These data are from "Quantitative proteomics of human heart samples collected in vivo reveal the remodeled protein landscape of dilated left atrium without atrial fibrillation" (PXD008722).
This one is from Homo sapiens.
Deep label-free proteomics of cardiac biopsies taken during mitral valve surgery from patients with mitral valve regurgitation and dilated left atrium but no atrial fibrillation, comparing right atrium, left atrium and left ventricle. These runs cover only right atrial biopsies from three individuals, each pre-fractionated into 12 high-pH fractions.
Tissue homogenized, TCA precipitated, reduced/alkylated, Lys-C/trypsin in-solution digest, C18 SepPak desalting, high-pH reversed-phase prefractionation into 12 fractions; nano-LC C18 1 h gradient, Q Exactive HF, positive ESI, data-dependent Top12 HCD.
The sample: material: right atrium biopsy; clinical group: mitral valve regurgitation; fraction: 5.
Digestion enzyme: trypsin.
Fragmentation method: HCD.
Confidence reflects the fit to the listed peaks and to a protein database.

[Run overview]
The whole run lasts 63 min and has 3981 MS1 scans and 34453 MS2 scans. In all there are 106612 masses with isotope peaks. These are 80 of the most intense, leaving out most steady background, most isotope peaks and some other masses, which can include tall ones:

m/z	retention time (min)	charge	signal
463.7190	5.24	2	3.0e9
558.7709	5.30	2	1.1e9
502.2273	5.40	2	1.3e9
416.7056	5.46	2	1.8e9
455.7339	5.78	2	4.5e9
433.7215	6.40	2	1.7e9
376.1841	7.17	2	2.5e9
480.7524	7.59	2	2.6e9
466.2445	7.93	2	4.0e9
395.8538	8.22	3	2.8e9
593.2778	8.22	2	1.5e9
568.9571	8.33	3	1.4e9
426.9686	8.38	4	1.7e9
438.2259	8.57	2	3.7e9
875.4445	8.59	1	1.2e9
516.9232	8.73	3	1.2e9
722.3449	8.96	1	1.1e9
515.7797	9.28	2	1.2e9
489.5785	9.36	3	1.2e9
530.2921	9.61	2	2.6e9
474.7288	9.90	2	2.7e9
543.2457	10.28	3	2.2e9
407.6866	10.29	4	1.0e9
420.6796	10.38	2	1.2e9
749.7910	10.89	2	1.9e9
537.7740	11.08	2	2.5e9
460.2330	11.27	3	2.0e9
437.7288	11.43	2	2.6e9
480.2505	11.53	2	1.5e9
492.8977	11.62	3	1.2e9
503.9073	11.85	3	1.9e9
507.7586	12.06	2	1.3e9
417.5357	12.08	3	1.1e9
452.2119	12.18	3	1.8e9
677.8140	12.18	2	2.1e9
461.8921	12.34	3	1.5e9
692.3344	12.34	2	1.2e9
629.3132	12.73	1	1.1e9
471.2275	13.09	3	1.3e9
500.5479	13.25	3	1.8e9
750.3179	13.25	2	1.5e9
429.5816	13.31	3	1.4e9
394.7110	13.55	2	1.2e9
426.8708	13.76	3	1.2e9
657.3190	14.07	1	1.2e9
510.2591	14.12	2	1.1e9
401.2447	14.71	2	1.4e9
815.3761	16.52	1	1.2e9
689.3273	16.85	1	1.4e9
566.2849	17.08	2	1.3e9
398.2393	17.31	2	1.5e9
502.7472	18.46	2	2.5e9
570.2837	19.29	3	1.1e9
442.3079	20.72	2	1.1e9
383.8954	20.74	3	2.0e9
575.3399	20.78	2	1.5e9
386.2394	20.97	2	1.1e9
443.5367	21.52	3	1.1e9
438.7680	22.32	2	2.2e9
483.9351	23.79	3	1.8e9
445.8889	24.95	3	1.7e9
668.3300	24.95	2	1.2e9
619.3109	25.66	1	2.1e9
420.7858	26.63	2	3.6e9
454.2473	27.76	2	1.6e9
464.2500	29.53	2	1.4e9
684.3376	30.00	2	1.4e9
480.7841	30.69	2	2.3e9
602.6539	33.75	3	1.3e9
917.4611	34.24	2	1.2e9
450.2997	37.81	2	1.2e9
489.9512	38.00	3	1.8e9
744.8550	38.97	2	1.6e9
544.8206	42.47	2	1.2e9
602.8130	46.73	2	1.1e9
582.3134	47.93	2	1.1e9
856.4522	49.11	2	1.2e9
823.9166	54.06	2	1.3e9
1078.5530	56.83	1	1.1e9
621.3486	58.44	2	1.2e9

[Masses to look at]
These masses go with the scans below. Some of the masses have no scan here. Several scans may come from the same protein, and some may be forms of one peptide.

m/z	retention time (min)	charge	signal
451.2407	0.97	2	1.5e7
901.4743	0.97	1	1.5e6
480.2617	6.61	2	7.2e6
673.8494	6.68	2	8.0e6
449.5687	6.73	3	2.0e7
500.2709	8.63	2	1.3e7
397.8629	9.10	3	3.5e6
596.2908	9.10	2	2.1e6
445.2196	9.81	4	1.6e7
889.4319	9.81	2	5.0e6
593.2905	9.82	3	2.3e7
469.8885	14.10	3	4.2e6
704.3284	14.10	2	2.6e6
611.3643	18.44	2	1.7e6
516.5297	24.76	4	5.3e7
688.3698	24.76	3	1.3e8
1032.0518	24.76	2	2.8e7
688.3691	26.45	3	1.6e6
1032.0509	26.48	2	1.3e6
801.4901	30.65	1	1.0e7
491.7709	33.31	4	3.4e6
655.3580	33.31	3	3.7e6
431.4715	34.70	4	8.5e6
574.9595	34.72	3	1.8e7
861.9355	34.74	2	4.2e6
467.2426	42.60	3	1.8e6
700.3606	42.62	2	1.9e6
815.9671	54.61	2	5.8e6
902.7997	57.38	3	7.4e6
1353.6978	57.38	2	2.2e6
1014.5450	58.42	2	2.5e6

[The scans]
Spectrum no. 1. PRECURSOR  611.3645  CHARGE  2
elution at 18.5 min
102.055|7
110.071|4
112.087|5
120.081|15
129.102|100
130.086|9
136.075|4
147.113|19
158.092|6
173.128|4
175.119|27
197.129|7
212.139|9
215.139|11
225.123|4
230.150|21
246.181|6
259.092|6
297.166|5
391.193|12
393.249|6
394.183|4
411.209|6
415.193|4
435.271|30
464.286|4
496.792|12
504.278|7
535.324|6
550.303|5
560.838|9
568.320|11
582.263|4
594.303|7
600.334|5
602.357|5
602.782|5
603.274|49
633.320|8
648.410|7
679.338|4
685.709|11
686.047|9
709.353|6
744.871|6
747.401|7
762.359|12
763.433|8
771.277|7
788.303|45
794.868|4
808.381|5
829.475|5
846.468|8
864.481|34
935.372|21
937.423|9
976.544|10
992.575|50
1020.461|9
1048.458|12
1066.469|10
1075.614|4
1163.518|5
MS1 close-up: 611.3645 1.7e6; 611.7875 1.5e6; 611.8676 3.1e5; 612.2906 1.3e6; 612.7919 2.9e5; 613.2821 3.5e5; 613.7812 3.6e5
Leading candidate: TKKTDIAAFVK (prob. 0.99)
Assigned peaks:
129.10 → y(1)-H2O
992.58 → y(9)
864.48 → y(8)
230.15 → b(2)
147.11 → y(1)
120.08 → immonium F
496.79 → y(9)++
976.54 → b(9)
130.09 → y(1)-NH3
560.84 → y(10)++
212.14 → b(2)-H2O
846.47 → y(8)-H2O
763.43 → y(7)
648.41 → y(6)
246.18 → y(2)
535.32 → y(5)
393.25 → y(3)
829.48 → b(8)
602.36 → prec-H2O++
1075.61 → b(10)
464.29 → y(4)

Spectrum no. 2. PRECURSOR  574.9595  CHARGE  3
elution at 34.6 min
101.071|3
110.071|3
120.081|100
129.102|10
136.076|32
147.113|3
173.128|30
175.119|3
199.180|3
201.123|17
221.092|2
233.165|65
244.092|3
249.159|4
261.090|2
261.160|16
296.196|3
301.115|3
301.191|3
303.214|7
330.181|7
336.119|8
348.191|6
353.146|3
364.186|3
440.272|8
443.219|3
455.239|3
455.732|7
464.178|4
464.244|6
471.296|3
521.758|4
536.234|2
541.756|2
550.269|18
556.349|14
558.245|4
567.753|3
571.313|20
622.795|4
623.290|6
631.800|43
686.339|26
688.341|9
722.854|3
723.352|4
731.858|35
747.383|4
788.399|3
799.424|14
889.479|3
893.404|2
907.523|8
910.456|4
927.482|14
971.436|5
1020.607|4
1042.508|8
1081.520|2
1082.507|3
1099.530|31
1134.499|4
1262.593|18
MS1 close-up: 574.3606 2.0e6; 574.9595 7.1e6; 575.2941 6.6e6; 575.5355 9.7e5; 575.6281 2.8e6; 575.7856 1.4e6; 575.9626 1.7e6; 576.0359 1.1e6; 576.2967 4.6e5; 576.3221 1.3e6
Leading candidate: FLSLYGDQIDMHRK (prob. 0.99)
Assigned peaks:
120.08 → immonium F
233.17 → a(2)
631.80 → y(10)++
731.86 → y(12)++
136.08 → immonium Y
1099.53 → y(9)
173.13 → int. LS-CO
686.34 → y(5)
571.31 → y(4)
1262.59 → y(10)
550.27 → y(9)++
201.12 → int. LS
261.16 → b(2)
799.42 → y(6)
927.48 → y(7)
129.10 → y(1)-H2O
688.34 → y(11)++
440.27 → y(3)
1042.51 → y(8)
336.12 → int. YGD
455.73 → y(7)-NH3++
303.21 → y(2)
330.18 → b(3)-H2O
348.19 → b(3)
623.29 → y(10)-NH3++
464.24 → y(7)++
464.18 → int. YGDQ
521.76 → y(8)++
622.80 → y(10)-H2O++
910.46 → y(7)-NH3
723.35 → y(12)-NH3++
101.07 → immonium Q
788.40 → y(13)++
301.12 → int. GDQ
455.24 → y(7)-H2O++
1082.51 → y(9)-NH3
110.07 → immonium H
722.85 → y(12)-H2O++
244.09 → int. DQ
364.19 → int. SLY
147.11 → y(1)
1081.52 → y(9)-H2O
541.76 → y(9)-NH3++
221.09 → int. YG

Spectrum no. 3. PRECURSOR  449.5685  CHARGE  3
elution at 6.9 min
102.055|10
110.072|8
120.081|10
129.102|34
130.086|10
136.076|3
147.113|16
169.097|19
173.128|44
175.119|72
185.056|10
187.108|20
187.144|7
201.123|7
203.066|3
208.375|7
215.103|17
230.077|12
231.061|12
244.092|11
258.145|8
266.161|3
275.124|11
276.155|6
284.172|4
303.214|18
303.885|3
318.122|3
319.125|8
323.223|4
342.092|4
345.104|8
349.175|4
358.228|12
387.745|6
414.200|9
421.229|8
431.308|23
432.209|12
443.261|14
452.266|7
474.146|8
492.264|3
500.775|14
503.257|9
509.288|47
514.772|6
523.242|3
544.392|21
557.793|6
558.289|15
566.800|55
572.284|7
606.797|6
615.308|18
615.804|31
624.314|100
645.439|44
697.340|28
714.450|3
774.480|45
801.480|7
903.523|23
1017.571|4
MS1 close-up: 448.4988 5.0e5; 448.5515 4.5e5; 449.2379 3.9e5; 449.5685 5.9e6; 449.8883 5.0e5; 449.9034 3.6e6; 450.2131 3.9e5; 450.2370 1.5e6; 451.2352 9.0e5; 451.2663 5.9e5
Leading candidate: VDDNEETIKKR (prob. 0.99)
Assigned peaks:
624.31 → y(10)++
175.12 → y(1)
566.80 → y(9)++
509.29 → y(8)++
774.48 → y(6)
645.44 → y(5)
615.80 → y(10)-NH3++
903.52 → y(7)
431.31 → y(3)
544.39 → y(4)
187.11 → a(2)
303.21 → y(2)
615.31 → y(10)-H2O++
215.10 → b(2)
558.29 → y(9)-NH3++
443.26 → y(7)-H2O++
500.78 → y(8)-NH3++
230.08 → int. DN
231.06 → int. DD
244.09 → int. NE
102.06 → immonium E
345.10 → int. DDN
474.15 → int. DDNE
452.27 → y(7)++
387.75 → y(6)++
557.79 → y(9)-H2O++
323.22 → y(5)++
1017.57 → y(8)
203.07 → int. DD-CO

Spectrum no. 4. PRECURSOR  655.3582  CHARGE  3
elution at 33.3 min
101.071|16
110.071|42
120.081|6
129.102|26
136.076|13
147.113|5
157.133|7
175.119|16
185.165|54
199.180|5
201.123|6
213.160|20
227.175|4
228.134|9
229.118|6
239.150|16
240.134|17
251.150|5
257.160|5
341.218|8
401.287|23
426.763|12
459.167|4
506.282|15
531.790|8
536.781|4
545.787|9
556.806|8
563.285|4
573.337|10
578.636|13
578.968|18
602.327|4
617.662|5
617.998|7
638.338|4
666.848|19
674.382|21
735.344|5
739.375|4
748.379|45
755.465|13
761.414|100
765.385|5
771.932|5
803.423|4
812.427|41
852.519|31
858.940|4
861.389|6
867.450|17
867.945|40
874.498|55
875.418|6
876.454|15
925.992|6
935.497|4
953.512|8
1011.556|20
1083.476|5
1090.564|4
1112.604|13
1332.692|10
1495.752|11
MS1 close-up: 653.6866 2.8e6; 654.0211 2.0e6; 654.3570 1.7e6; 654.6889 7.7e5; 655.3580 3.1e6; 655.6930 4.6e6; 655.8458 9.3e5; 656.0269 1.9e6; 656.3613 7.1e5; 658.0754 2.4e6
Leading candidate: IVQKYGYTHLSTGDLLR (prob. 0.99)
Assigned peaks:
761.41 → y(7)
874.50 → y(8)
185.17 → a(2)
748.38 → y(13)++
110.07 → immonium H
812.43 → y(14)++
867.95 → y(15)-NH3++
401.29 → y(3)
674.38 → y(6)
213.16 → b(2)
1011.56 → y(9)
666.85 → y(12)++
867.45 → y(15)-H2O++
175.12 → y(1)
101.07 → immonium Q
506.28 → y(9)++
876.45 → y(15)++
136.08 → immonium Y
1112.60 → y(10)
1495.75 → y(13)
573.34 → y(5)
1332.69 → y(12)
545.79 → b(9)++
228.13 → int. VQ
953.51 → b(8)
556.81 → y(10)++
341.22 → b(3)
618.00 → y(16)+++ 13C
201.12 → int. LS
925.99 → y(16)++
229.12 → int. DL
199.18 → int. LL-CO
617.66 → y(16)+++
257.16 → int. QK
251.15 → int. HL
739.38 → y(13)-H2O++
638.34 → y(11)++
536.78 → b(9)-H2O++
935.50 → b(8)-H2O
1090.56 → b(9)
602.33 → b(10)++
227.18 → int. LL
803.42 → y(14)-H2O++

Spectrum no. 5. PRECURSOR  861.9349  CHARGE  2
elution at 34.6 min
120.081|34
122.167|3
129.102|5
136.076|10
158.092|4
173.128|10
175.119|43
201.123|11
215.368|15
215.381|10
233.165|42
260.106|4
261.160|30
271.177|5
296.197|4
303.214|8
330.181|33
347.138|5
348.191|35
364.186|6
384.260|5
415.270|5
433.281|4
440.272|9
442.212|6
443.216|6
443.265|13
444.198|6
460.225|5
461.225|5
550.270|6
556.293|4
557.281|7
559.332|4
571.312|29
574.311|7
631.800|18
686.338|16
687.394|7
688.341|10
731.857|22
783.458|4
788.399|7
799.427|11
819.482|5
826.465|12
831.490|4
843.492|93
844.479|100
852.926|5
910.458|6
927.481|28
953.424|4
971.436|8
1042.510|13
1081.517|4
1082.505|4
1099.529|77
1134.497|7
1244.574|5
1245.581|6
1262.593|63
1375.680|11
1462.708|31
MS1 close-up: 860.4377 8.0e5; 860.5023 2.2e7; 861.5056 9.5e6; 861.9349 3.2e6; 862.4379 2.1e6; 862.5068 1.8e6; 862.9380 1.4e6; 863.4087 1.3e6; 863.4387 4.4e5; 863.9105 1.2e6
The same neutral mass as scan 2, in a different charge state and at about the same time. The peaks in common include scan 2's y(8), y(9), y(9)++, y(10), y(10)++, y(11)++, y(12)++ and y(13)++.
Leading candidate: FLSLYGDQIDMHRK (prob. 0.99)
Assigned peaks:
1099.53 → y(9)
1262.59 → y(10)
233.17 → a(2)
348.19 → b(3)
120.08 → immonium F
330.18 → b(3)-H2O
1462.71 → y(12)
261.16 → b(2)
571.31 → y(4)
927.48 → y(7)
731.86 → y(12)++
631.80 → y(10)++
686.34 → y(5)
1042.51 → y(8)
443.27 → b(4)-H2O
799.43 → y(6)
1375.68 → y(11)
201.12 → int. LS
688.34 → y(11)++
136.08 → immonium Y
173.13 → int. LS-CO
440.27 → y(3)
303.21 → y(2)
788.40 → y(13)++
1245.58 → y(10)-H2O 13C
550.27 → y(9)++
910.46 → y(7)-NH3
364.19 → int. SLY
852.93 → prec-H2O++
1244.57 → y(10)-H2O
129.10 → y(1)-H2O
1082.51 → y(9)-NH3
1081.52 → y(9)-H2O

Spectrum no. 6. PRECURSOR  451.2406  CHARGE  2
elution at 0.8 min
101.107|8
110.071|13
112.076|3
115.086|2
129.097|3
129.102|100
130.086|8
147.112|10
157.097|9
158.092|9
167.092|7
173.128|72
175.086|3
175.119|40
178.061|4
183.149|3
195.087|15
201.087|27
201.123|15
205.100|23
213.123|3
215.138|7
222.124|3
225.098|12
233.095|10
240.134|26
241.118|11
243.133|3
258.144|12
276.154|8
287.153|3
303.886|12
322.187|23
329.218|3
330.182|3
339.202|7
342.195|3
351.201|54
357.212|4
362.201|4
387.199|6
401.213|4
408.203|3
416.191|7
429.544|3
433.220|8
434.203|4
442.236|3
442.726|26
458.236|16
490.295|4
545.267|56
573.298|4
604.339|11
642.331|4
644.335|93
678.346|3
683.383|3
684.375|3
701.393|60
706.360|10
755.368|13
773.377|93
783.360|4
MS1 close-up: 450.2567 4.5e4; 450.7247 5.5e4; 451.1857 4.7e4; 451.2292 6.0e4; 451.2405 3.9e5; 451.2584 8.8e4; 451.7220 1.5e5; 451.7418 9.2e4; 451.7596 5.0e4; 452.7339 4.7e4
Leading candidate: KQ(+0.98)VSGPER (prob. 0.99)
Assigned peaks:
644.34 → y(6)
773.38 → y(7)
545.27 → y(5)
175.12 → y(1)
240.13 → b(2)-H2O
442.73 → prec-NH3++
458.24 → y(4)
755.37 → y(7)-H2O
258.14 → b(2)
241.12 → b(2)-NH3
158.09 → y(1)-NH3
101.11 → a(1)
339.20 → b(3)-H2O
401.21 → y(3)
357.21 → b(3)
442.24 → prec-H2O++
329.22 → a(3)

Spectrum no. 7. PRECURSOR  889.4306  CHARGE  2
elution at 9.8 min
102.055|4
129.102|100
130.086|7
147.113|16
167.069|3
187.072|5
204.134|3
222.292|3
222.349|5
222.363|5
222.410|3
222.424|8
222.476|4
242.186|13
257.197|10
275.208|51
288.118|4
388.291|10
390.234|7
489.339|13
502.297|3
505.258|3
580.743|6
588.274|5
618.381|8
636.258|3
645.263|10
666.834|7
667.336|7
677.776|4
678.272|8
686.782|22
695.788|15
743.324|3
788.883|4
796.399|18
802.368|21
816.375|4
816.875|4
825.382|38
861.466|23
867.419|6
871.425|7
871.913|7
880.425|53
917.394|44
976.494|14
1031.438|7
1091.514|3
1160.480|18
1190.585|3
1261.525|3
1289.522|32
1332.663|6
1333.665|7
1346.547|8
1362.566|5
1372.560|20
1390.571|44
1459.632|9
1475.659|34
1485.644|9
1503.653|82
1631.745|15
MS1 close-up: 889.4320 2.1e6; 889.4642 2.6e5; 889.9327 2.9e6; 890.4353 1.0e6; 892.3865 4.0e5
Leading candidate: GETSGRVDDNEETIKK (prob. 0.99)
Assigned peaks:
129.10 → y(1)-H2O
1503.65 → b(14)
880.43 → prec-H2O++
275.21 → y(2)
917.39 → b(9)
1390.57 → b(13)
1475.66 → a(14)
1289.52 → b(12)
861.47 → y(7)
686.78 → b(13)-H2O++
802.37 → b(8)
1372.56 → b(13)-H2O
796.40 → y(14)++
1160.48 → b(11)
147.11 → y(1)
695.79 → b(13)++
1631.75 → b(15)
976.49 → y(8)
489.34 → y(4)
242.19 → int. IK
388.29 → y(3)
645.26 → b(12)++
257.20 → y(2)-H2O
1485.64 → b(14)-H2O
618.38 → y(5)
1031.44 → b(10)
130.09 → y(1)-NH3
580.74 → b(11)++
588.27 → b(6)
1362.57 → a(13)
187.07 → b(2)
816.88 → b(15)++ 13C
288.12 → b(3)
102.06 → immonium E
816.38 → b(15)++
1190.59 → y(10)
1091.51 → y(9)
743.32 → b(14)-H2O++
1261.53 → a(12)
636.26 → b(12)-H2O++

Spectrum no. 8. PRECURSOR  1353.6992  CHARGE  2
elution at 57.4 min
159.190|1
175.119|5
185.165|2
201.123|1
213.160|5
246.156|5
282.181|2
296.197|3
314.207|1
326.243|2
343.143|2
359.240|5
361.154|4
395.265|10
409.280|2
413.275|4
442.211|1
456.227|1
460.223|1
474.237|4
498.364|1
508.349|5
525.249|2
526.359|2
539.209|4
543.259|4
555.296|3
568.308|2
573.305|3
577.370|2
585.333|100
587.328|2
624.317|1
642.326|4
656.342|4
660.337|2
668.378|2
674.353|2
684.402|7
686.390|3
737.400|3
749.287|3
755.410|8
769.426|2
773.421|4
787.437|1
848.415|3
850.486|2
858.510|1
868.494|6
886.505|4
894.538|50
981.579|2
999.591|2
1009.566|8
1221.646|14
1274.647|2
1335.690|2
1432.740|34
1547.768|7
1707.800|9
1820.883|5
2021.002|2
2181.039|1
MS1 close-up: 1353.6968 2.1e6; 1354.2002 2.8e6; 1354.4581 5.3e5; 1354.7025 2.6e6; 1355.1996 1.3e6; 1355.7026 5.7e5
Leading candidate: VLLSIC(+57.02)SLLC(+57.02)DPNPDDPLVPEIAR (prob. 0.99)
Assigned peaks:
585.33 → y(5)
894.54 → y(8)
1432.74 → y(13)
1221.65 → y(11)
395.27 → b(4)-H2O
1707.80 → y(15)
1009.57 → y(9)
755.41 → b(7)-H2O
684.40 → y(6)
1547.77 → y(14)
868.49 → b(8)-H2O
1820.88 → y(16)
213.16 → b(2)
175.12 → y(1)
359.24 → y(3)
246.16 → y(2)
508.35 → b(5)-H2O
413.28 → b(4)
361.15 → int. SIC(+57.02)
886.51 → b(8)
773.42 → b(7)
474.24 → int. LSIC(+57.02)
539.21 → int. PNPDD
686.39 → b(6)
296.20 → int. LLS-H2O
1274.65 → b(11)
326.24 → b(3)
668.38 → b(6)-H2O
343.14 → int. SIC(+57.02)-H2O
999.59 → b(9)
526.36 → b(5)
568.31 → y(5)-NH3
981.58 → b(9)-H2O
185.17 → a(2)
1335.69 → y(12)
2021.00 → y(18)
201.12 → int. LS
498.36 → a(5)
314.21 → int. LLS
2181.04 → y(19)
858.51 → a(8)

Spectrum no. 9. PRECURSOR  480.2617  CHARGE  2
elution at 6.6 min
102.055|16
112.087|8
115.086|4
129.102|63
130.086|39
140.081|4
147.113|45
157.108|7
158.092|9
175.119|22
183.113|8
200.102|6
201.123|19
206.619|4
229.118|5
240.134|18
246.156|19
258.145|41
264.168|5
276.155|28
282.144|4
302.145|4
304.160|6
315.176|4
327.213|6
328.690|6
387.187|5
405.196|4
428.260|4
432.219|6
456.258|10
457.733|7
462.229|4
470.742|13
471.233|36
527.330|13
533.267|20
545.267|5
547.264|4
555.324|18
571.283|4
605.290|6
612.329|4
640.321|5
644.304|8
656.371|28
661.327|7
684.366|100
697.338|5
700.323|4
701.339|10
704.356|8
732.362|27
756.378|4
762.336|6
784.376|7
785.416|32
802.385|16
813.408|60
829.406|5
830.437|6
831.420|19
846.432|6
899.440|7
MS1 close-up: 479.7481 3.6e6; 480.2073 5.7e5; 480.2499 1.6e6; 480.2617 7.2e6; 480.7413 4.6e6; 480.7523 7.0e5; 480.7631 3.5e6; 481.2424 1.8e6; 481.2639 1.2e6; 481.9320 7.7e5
Leading candidate: LGREVEEK (prob. 0.99)
Assigned peaks:
684.37 → b(6)
129.10 → y(1)-H2O
813.41 → b(7)
147.11 → y(1)
258.15 → y(2)-H2O
130.09 → y(1)-NH3
785.42 → a(7)
276.16 → y(2)
656.37 → a(6)
555.32 → b(5)
102.06 → immonium E
527.33 → a(5)
456.26 → b(4)
112.09 → immonium R-NH3
846.43 → y(7)
327.21 → b(3)
387.19 → y(3)-H2O
829.41 → y(7)-NH3
428.26 → a(4)
405.20 → y(3)
Likely also present: RTGPPMGSR, charge 2, m/z 479.75; its peaks: y(1) 175.12, b(3) 315.18, y(5) 547.26, b(6) 640.32, y(7) 701.34, b(8) 784.38, y(8) 802.39

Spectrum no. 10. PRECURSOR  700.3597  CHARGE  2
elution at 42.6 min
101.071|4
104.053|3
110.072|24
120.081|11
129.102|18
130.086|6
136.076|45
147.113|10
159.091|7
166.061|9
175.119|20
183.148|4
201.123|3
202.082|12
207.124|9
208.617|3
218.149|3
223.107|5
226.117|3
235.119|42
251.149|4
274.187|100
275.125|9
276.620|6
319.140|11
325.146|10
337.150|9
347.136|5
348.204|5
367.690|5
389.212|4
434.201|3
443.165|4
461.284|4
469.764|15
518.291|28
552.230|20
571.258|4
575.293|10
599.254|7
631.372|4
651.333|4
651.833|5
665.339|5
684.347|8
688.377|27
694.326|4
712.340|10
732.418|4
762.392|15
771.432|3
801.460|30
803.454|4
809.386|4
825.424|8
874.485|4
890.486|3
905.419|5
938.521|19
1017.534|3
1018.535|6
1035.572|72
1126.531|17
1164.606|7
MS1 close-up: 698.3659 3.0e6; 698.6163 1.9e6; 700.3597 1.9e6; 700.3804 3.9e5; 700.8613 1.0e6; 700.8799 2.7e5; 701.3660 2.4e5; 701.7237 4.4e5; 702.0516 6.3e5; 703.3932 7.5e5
Leading candidate: GGSYPHLLWDVR (prob. 0.99)
Assigned peaks:
274.19 → y(2)
1035.57 → y(8)
136.08 → immonium Y
235.12 → int. PH
801.46 → y(6)
518.29 → y(8)++
688.38 → y(5)
110.07 → immonium H
175.12 → y(1)
938.52 → y(7)
1126.53 → b(10)
762.39 → int. PHLLWD
469.76 → y(7)++
202.08 → b(3)
712.34 → b(7)
575.29 → y(4)
207.12 → int. PH-CO
684.35 → a(7)
825.42 → b(8)
599.25 → b(6)
159.09 → immonium W
347.14 → b(4)-H2O
348.20 → int. PHL
694.33 → b(7)-H2O
389.21 → y(3)
571.26 → a(6)
251.15 → int. HL
461.28 → int. PHLL

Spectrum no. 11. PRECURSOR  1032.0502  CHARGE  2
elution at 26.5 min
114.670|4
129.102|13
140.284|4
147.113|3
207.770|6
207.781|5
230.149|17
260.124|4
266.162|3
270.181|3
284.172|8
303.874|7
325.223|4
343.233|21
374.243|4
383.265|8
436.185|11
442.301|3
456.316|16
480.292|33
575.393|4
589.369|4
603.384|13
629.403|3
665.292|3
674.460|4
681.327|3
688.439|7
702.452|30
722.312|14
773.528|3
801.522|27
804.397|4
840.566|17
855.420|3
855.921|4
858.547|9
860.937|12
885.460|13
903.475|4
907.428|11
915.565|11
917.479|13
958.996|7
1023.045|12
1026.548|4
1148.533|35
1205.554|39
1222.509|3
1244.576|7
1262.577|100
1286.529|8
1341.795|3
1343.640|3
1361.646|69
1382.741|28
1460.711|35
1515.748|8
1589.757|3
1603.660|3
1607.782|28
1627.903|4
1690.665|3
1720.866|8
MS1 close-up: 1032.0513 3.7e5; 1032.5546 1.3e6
Leading candidate: TKIIFVVGGPGSGKGTQC(+57.02)EK (prob. 0.99)
Assigned peaks:
1262.58 → y(13)
1361.65 → y(14)
1205.55 → y(12)
1460.71 → y(15)
1148.53 → y(11)
702.45 → b(6)
1607.78 → y(16)
801.52 → b(7)
343.23 → b(3)
230.15 → b(2)
456.32 → b(4)
722.31 → y(6)
917.48 → y(18)++
603.38 → b(5)
129.10 → y(1)-H2O
860.94 → y(17)++
1023.05 → prec-H2O++
907.43 → y(8)
915.57 → b(9)
436.19 → y(3)
858.55 → b(8)
1720.87 → y(17)
959.00 → b(19)++
1244.58 → y(13)-H2O
374.24 → int. IIF
804.40 → y(16)++
674.46 → a(6)
325.22 → b(3)-H2O
575.39 → a(5)
1627.90 → b(17)
1341.80 → b(14)
681.33 → y(14)++
665.29 → y(5)
147.11 → y(1)
1589.76 → y(16)-H2O
773.53 → a(7)
1343.64 → y(14)-H2O

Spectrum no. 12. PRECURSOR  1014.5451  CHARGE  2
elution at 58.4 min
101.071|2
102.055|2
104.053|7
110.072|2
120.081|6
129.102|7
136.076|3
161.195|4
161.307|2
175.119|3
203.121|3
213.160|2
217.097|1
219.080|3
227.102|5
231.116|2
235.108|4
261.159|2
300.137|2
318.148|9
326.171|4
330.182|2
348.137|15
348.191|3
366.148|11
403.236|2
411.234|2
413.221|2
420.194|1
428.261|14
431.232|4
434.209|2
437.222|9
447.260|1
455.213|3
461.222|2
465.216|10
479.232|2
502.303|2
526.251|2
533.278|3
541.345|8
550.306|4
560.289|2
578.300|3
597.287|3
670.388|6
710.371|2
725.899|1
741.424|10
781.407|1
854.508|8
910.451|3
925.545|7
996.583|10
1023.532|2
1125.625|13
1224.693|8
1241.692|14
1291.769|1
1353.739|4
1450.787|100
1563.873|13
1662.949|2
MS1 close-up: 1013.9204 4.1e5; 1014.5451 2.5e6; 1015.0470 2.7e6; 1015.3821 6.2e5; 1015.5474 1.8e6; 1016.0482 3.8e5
Leading candidate: FSMVLPEVEAALAEIPGVR (prob. 0.99)
Assigned peaks:
1450.79 → y(14)
348.14 → b(3)-H2O
428.26 → y(4)
1125.63 → y(11)
1563.87 → y(15)
366.15 → b(3)
465.22 → b(4)
996.58 → y(10)
741.42 → y(7)
437.22 → a(4)
318.15 → int. SMV
1224.69 → y(12)
541.35 → y(5)
854.51 → y(8)
925.55 → y(9)
104.05 → immonium M
670.39 → y(6)
120.08 → immonium F
227.10 → int. PE
431.23 → int. SMVL
326.17 → int. PEV
1353.74 → y(13)
235.11 → b(2)
550.31 → a(5)
175.12 → y(1)
455.21 → int. PEVE
219.08 → int. SM
203.12 → int. MV-CO
578.30 → b(5)
597.29 → int. PEVEAA
411.23 → y(4)-NH3
231.12 → int. MV
526.25 → int. PEVEA
102.06 → immonium E
1662.95 → y(16)
213.16 → int. VL
300.14 → int. SMV-H2O
560.29 → b(5)-H2O
217.10 → b(2)-H2O
725.90 → y(14)++

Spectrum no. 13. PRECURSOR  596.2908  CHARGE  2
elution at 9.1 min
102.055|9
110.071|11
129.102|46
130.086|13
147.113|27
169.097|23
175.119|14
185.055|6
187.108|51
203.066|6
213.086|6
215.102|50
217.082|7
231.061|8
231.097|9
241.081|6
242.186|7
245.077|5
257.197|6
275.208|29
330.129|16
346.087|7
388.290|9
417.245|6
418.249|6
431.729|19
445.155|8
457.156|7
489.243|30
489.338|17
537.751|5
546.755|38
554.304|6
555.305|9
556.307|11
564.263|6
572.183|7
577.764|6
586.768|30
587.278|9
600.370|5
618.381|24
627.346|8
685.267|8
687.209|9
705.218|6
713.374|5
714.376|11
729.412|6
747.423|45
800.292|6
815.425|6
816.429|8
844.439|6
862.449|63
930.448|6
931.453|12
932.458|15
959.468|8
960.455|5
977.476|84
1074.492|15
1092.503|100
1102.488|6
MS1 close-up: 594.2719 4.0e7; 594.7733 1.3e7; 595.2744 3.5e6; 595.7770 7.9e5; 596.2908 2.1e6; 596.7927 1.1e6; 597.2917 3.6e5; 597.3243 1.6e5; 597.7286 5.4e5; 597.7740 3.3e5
Against scan 3, the neutral mass is about 155.12 Da lighter. Recurring here: scan 3's b(2). Moved by the same mass, divided by the ion's charge: scan 3's y(8) to 862.45 (y(7) here), y(8)++ to 431.73 (y(7)++ here), y(9)++ to 489.24 (y(8)++ here), y(10)++ to 546.76 (y(9)++ here).
Leading candidate: VDDN(+0.98)EETIKK (prob. 0.99)
Assigned peaks:
1092.50 → y(9)
977.48 → y(8)
862.45 → y(7)
187.11 → a(2)
215.10 → b(2)
129.10 → y(1)-H2O
747.42 → y(6)
546.76 → y(9)++
489.24 → y(8)++
275.21 → y(2)
147.11 → y(1)
618.38 → y(5)
431.73 → y(7)++
489.34 → y(4)
330.13 → b(3)
1074.49 → y(9)-H2O
130.09 → y(1)-NH3
388.29 → y(3)
231.10 → int. ET
587.28 → prec-H2O++
102.06 → immonium E
959.47 → y(8)-H2O
231.06 → int. DD
445.16 → b(4)
217.08 → int. N(+0.98)E-CO
242.19 → int. IK
346.09 → int. DDN(+0.98)
213.09 → int. ET-H2O
844.44 → y(7)-H2O
729.41 → y(6)-H2O
257.20 → y(2)-H2O
203.07 → int. DD-CO
245.08 → int. N(+0.98)E
600.37 → y(5)-H2O
960.46 → y(8)-NH3
537.75 → y(9)-H2O++

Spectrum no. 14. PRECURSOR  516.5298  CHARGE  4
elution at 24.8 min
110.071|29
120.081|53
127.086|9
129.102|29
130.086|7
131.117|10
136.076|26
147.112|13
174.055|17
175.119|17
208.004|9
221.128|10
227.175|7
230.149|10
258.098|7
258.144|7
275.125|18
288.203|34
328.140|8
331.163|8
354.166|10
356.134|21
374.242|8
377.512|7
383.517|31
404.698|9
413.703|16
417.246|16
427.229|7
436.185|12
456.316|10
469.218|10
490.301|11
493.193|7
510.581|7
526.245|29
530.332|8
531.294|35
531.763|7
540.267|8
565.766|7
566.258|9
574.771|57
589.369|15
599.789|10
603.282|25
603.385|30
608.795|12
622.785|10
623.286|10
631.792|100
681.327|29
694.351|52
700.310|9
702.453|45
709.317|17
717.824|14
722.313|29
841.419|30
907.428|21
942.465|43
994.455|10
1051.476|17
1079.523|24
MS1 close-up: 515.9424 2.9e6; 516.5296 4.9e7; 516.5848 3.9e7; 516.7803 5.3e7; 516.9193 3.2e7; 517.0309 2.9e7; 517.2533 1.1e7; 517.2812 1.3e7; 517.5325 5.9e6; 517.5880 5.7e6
Same neutral mass as scan 11, in a different charge state, but 2 min earlier. Recurring here: scan 11's b(4), b(5), b(6), y(1), y(3), y(6), y(8) and y(14)++.
Leading candidate: TKIIFVVGGPGSGKGTQC(+57.02)EK (prob. 0.99)
Assigned peaks:
631.79 → y(13)++
574.77 → y(11)++
120.08 → immonium F
702.45 → b(6)
383.52 → y(11)+++
603.39 → b(5)
722.31 → y(6)
526.25 → y(10)++
681.33 → y(14)++
129.10 → y(1)-H2O
603.28 → y(12)++
907.43 → y(8)
1051.48 → y(10)
147.11 → y(1)
436.19 → y(3)
230.15 → b(2)
456.32 → b(4)
994.46 → y(9)
623.29 → y(13)-H2O++ 13C
622.79 → y(13)-H2O++
566.26 → y(11)-NH3++
374.24 → int. IIF
258.14 → y(2)-H2O
565.77 → y(11)-H2O++
227.18 → int. II
130.09 → y(1)-NH3
427.23 → int. PGSGK

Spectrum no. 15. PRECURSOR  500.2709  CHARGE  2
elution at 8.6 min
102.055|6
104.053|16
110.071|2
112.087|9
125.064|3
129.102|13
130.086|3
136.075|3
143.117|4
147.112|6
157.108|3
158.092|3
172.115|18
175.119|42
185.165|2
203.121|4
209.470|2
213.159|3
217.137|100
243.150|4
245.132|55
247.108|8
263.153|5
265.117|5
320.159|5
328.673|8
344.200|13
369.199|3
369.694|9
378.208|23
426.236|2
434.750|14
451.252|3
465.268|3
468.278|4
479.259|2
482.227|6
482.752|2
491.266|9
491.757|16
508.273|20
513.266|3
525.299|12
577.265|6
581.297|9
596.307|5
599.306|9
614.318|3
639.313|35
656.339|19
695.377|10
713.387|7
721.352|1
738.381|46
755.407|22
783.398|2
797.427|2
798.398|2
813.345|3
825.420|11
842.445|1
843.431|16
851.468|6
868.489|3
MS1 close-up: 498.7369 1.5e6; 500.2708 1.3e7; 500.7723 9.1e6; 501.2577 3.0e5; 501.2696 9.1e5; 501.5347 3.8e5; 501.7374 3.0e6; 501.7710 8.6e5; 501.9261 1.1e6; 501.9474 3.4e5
Leading candidate: MIVMGHRR (prob. 0.99)
Assigned peaks:
217.14 → a(2)
245.13 → b(2)
738.38 → y(6)-NH3
175.12 → y(1)
639.31 → y(5)-NH3
378.21 → y(6)++
755.41 → y(6)
508.27 → y(4)-NH3
656.34 → y(5)
104.05 → immonium M
491.76 → prec-NH3++
434.75 → y(7)++
344.20 → b(3)
525.30 → y(4)
825.42 → b(7)
369.69 → y(6)-NH3++
491.27 → prec-H2O++
112.09 → immonium R-NH3
328.67 → y(5)++
851.47 → y(7)-NH3
482.23 → int. MGHR
320.16 → y(5)-NH3++
263.15 → y(4)++
468.28 → y(3)
451.25 → y(3)-NH3
213.16 → int. IV
157.11 → y(1)-H2O
868.49 → y(7)
158.09 → y(1)-NH3
426.24 → y(7)-NH3++
797.43 → a(7)
185.17 → int. IV-CO
110.07 → immonium H

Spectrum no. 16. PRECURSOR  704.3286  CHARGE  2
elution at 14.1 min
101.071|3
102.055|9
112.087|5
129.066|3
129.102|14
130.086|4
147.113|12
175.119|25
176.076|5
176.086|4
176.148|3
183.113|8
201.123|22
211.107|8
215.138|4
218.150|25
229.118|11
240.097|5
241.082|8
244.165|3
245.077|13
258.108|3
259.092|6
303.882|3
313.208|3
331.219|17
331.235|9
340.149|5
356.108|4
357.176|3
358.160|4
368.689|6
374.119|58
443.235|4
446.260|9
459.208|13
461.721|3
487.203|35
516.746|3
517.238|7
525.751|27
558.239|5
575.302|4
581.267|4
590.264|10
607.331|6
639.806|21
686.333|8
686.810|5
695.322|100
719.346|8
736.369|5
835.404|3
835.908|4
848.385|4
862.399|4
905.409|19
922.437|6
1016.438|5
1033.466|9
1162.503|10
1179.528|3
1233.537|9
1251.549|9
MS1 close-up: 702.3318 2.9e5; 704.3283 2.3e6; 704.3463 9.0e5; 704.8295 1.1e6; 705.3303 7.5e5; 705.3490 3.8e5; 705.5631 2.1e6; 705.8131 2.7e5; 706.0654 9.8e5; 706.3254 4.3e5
Leading candidate: EVQ(+0.98)QGEEFERR (prob. 0.99)
Assigned peaks:
695.32 → prec-H2O++
525.75 → y(8)++
175.12 → y(1)
201.12 → a(2)
639.81 → y(10)++
905.41 → y(7)-NH3
331.22 → y(2)
229.12 → b(2)
1162.50 → y(9)-NH3
102.06 → a(1)
1233.54 → b(10)
1033.47 → y(8)-NH3
211.11 → b(2)-H2O
719.35 → y(5)-NH3
241.08 → int. EE-H2O
517.24 → y(8)-NH3++
607.33 → y(4)
922.44 → y(7)
259.09 → int. EE
368.69 → y(5)++
112.09 → immonium R-NH3
736.37 → y(5)
340.15 → b(3)-H2O
358.16 → b(3)
581.27 → y(9)-H2O++
443.24 → y(3)-NH3
848.39 → y(6)-NH3
313.21 → y(2)-H2O
461.72 → y(7)++
516.75 → y(8)-H2O++
101.07 → immonium Q
258.11 → int. Q(+0.98)Q
1179.53 → y(9)
357.18 → int. VQ(+0.98)Q

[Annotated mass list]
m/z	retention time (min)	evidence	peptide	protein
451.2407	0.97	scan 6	KQ(+0.98)VSGPER	CRYAB
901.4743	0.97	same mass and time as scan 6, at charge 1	KQ(+0.98)VSGPER	CRYAB
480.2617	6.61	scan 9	LGREVEEK	LONP1
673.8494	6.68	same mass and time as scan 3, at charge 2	VDDNEETIKKR	AK1
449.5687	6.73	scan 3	VDDNEETIKKR	AK1
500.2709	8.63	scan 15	MIVMGHRR	LONP1
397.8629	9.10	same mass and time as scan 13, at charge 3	VDDN(+0.98)EETIKK	AK1
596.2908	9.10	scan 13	VDDN(+0.98)EETIKK	AK1
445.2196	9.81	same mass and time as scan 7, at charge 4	GETSGRVDDNEETIKK	AK1
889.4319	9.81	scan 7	GETSGRVDDNEETIKK	AK1
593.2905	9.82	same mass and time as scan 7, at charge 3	GETSGRVDDNEETIKK	AK1
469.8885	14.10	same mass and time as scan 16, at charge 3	EVQ(+0.98)QGEEFERR	AK1
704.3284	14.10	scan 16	EVQ(+0.98)QGEEFERR	AK1
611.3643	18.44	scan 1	TKKTDIAAFVK	MAP2K3
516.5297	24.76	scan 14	TKIIFVVGGPGSGKGTQC(+57.02)EK	AK1
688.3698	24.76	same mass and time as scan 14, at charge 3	TKIIFVVGGPGSGKGTQC(+57.02)EK	AK1
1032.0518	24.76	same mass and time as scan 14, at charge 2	TKIIFVVGGPGSGKGTQC(+57.02)EK	AK1
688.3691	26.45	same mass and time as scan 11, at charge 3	TKIIFVVGGPGSGKGTQC(+57.02)EK	AK1
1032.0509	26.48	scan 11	TKIIFVVGGPGSGKGTQC(+57.02)EK	AK1
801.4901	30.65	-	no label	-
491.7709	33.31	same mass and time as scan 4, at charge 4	IVQKYGYTHLSTGDLLR	AK1
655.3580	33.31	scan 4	IVQKYGYTHLSTGDLLR	AK1
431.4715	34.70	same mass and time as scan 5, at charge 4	FLSLYGDQIDMHRK	ISOC1
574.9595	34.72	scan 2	FLSLYGDQIDMHRK	ISOC1
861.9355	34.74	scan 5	FLSLYGDQIDMHRK	ISOC1
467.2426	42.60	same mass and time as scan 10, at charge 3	GGSYPHLLWDVR	DCAF6
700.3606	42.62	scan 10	GGSYPHLLWDVR	DCAF6
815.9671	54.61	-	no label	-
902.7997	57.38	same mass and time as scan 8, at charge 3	VLLSIC(+57.02)SLLC(+57.02)DPNPDDPLVPEIAR	UBE2D2 (or a close relative)
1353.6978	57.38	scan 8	VLLSIC(+57.02)SLLC(+57.02)DPNPDDPLVPEIAR	UBE2D2 (or a close relative)
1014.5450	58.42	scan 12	FSMVLPEVEAALAEIPGVR	ISOC1

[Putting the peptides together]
- Scans 2, 5 and 12: 2 peptides of Isochorismatase domain-containing protein 1 (ISOC1, Q96CN7). These scans cover residues 54-67 and 185-203 of its 298 residues.
- Scans 3, 4, 7, 11, 13, 14 and 16: 6 peptides of Adenylate kinase isoenzyme 1 (AK1, P00568). These scans cover residues 8-44, 98-108 and 133-149 of its 194 residues.
- Scans 9 and 15: 2 peptides of Lon protease homolog, mitochondrial (LONP1, P36776). These scans cover residues 206-213 and 379-386 of its 959 residues.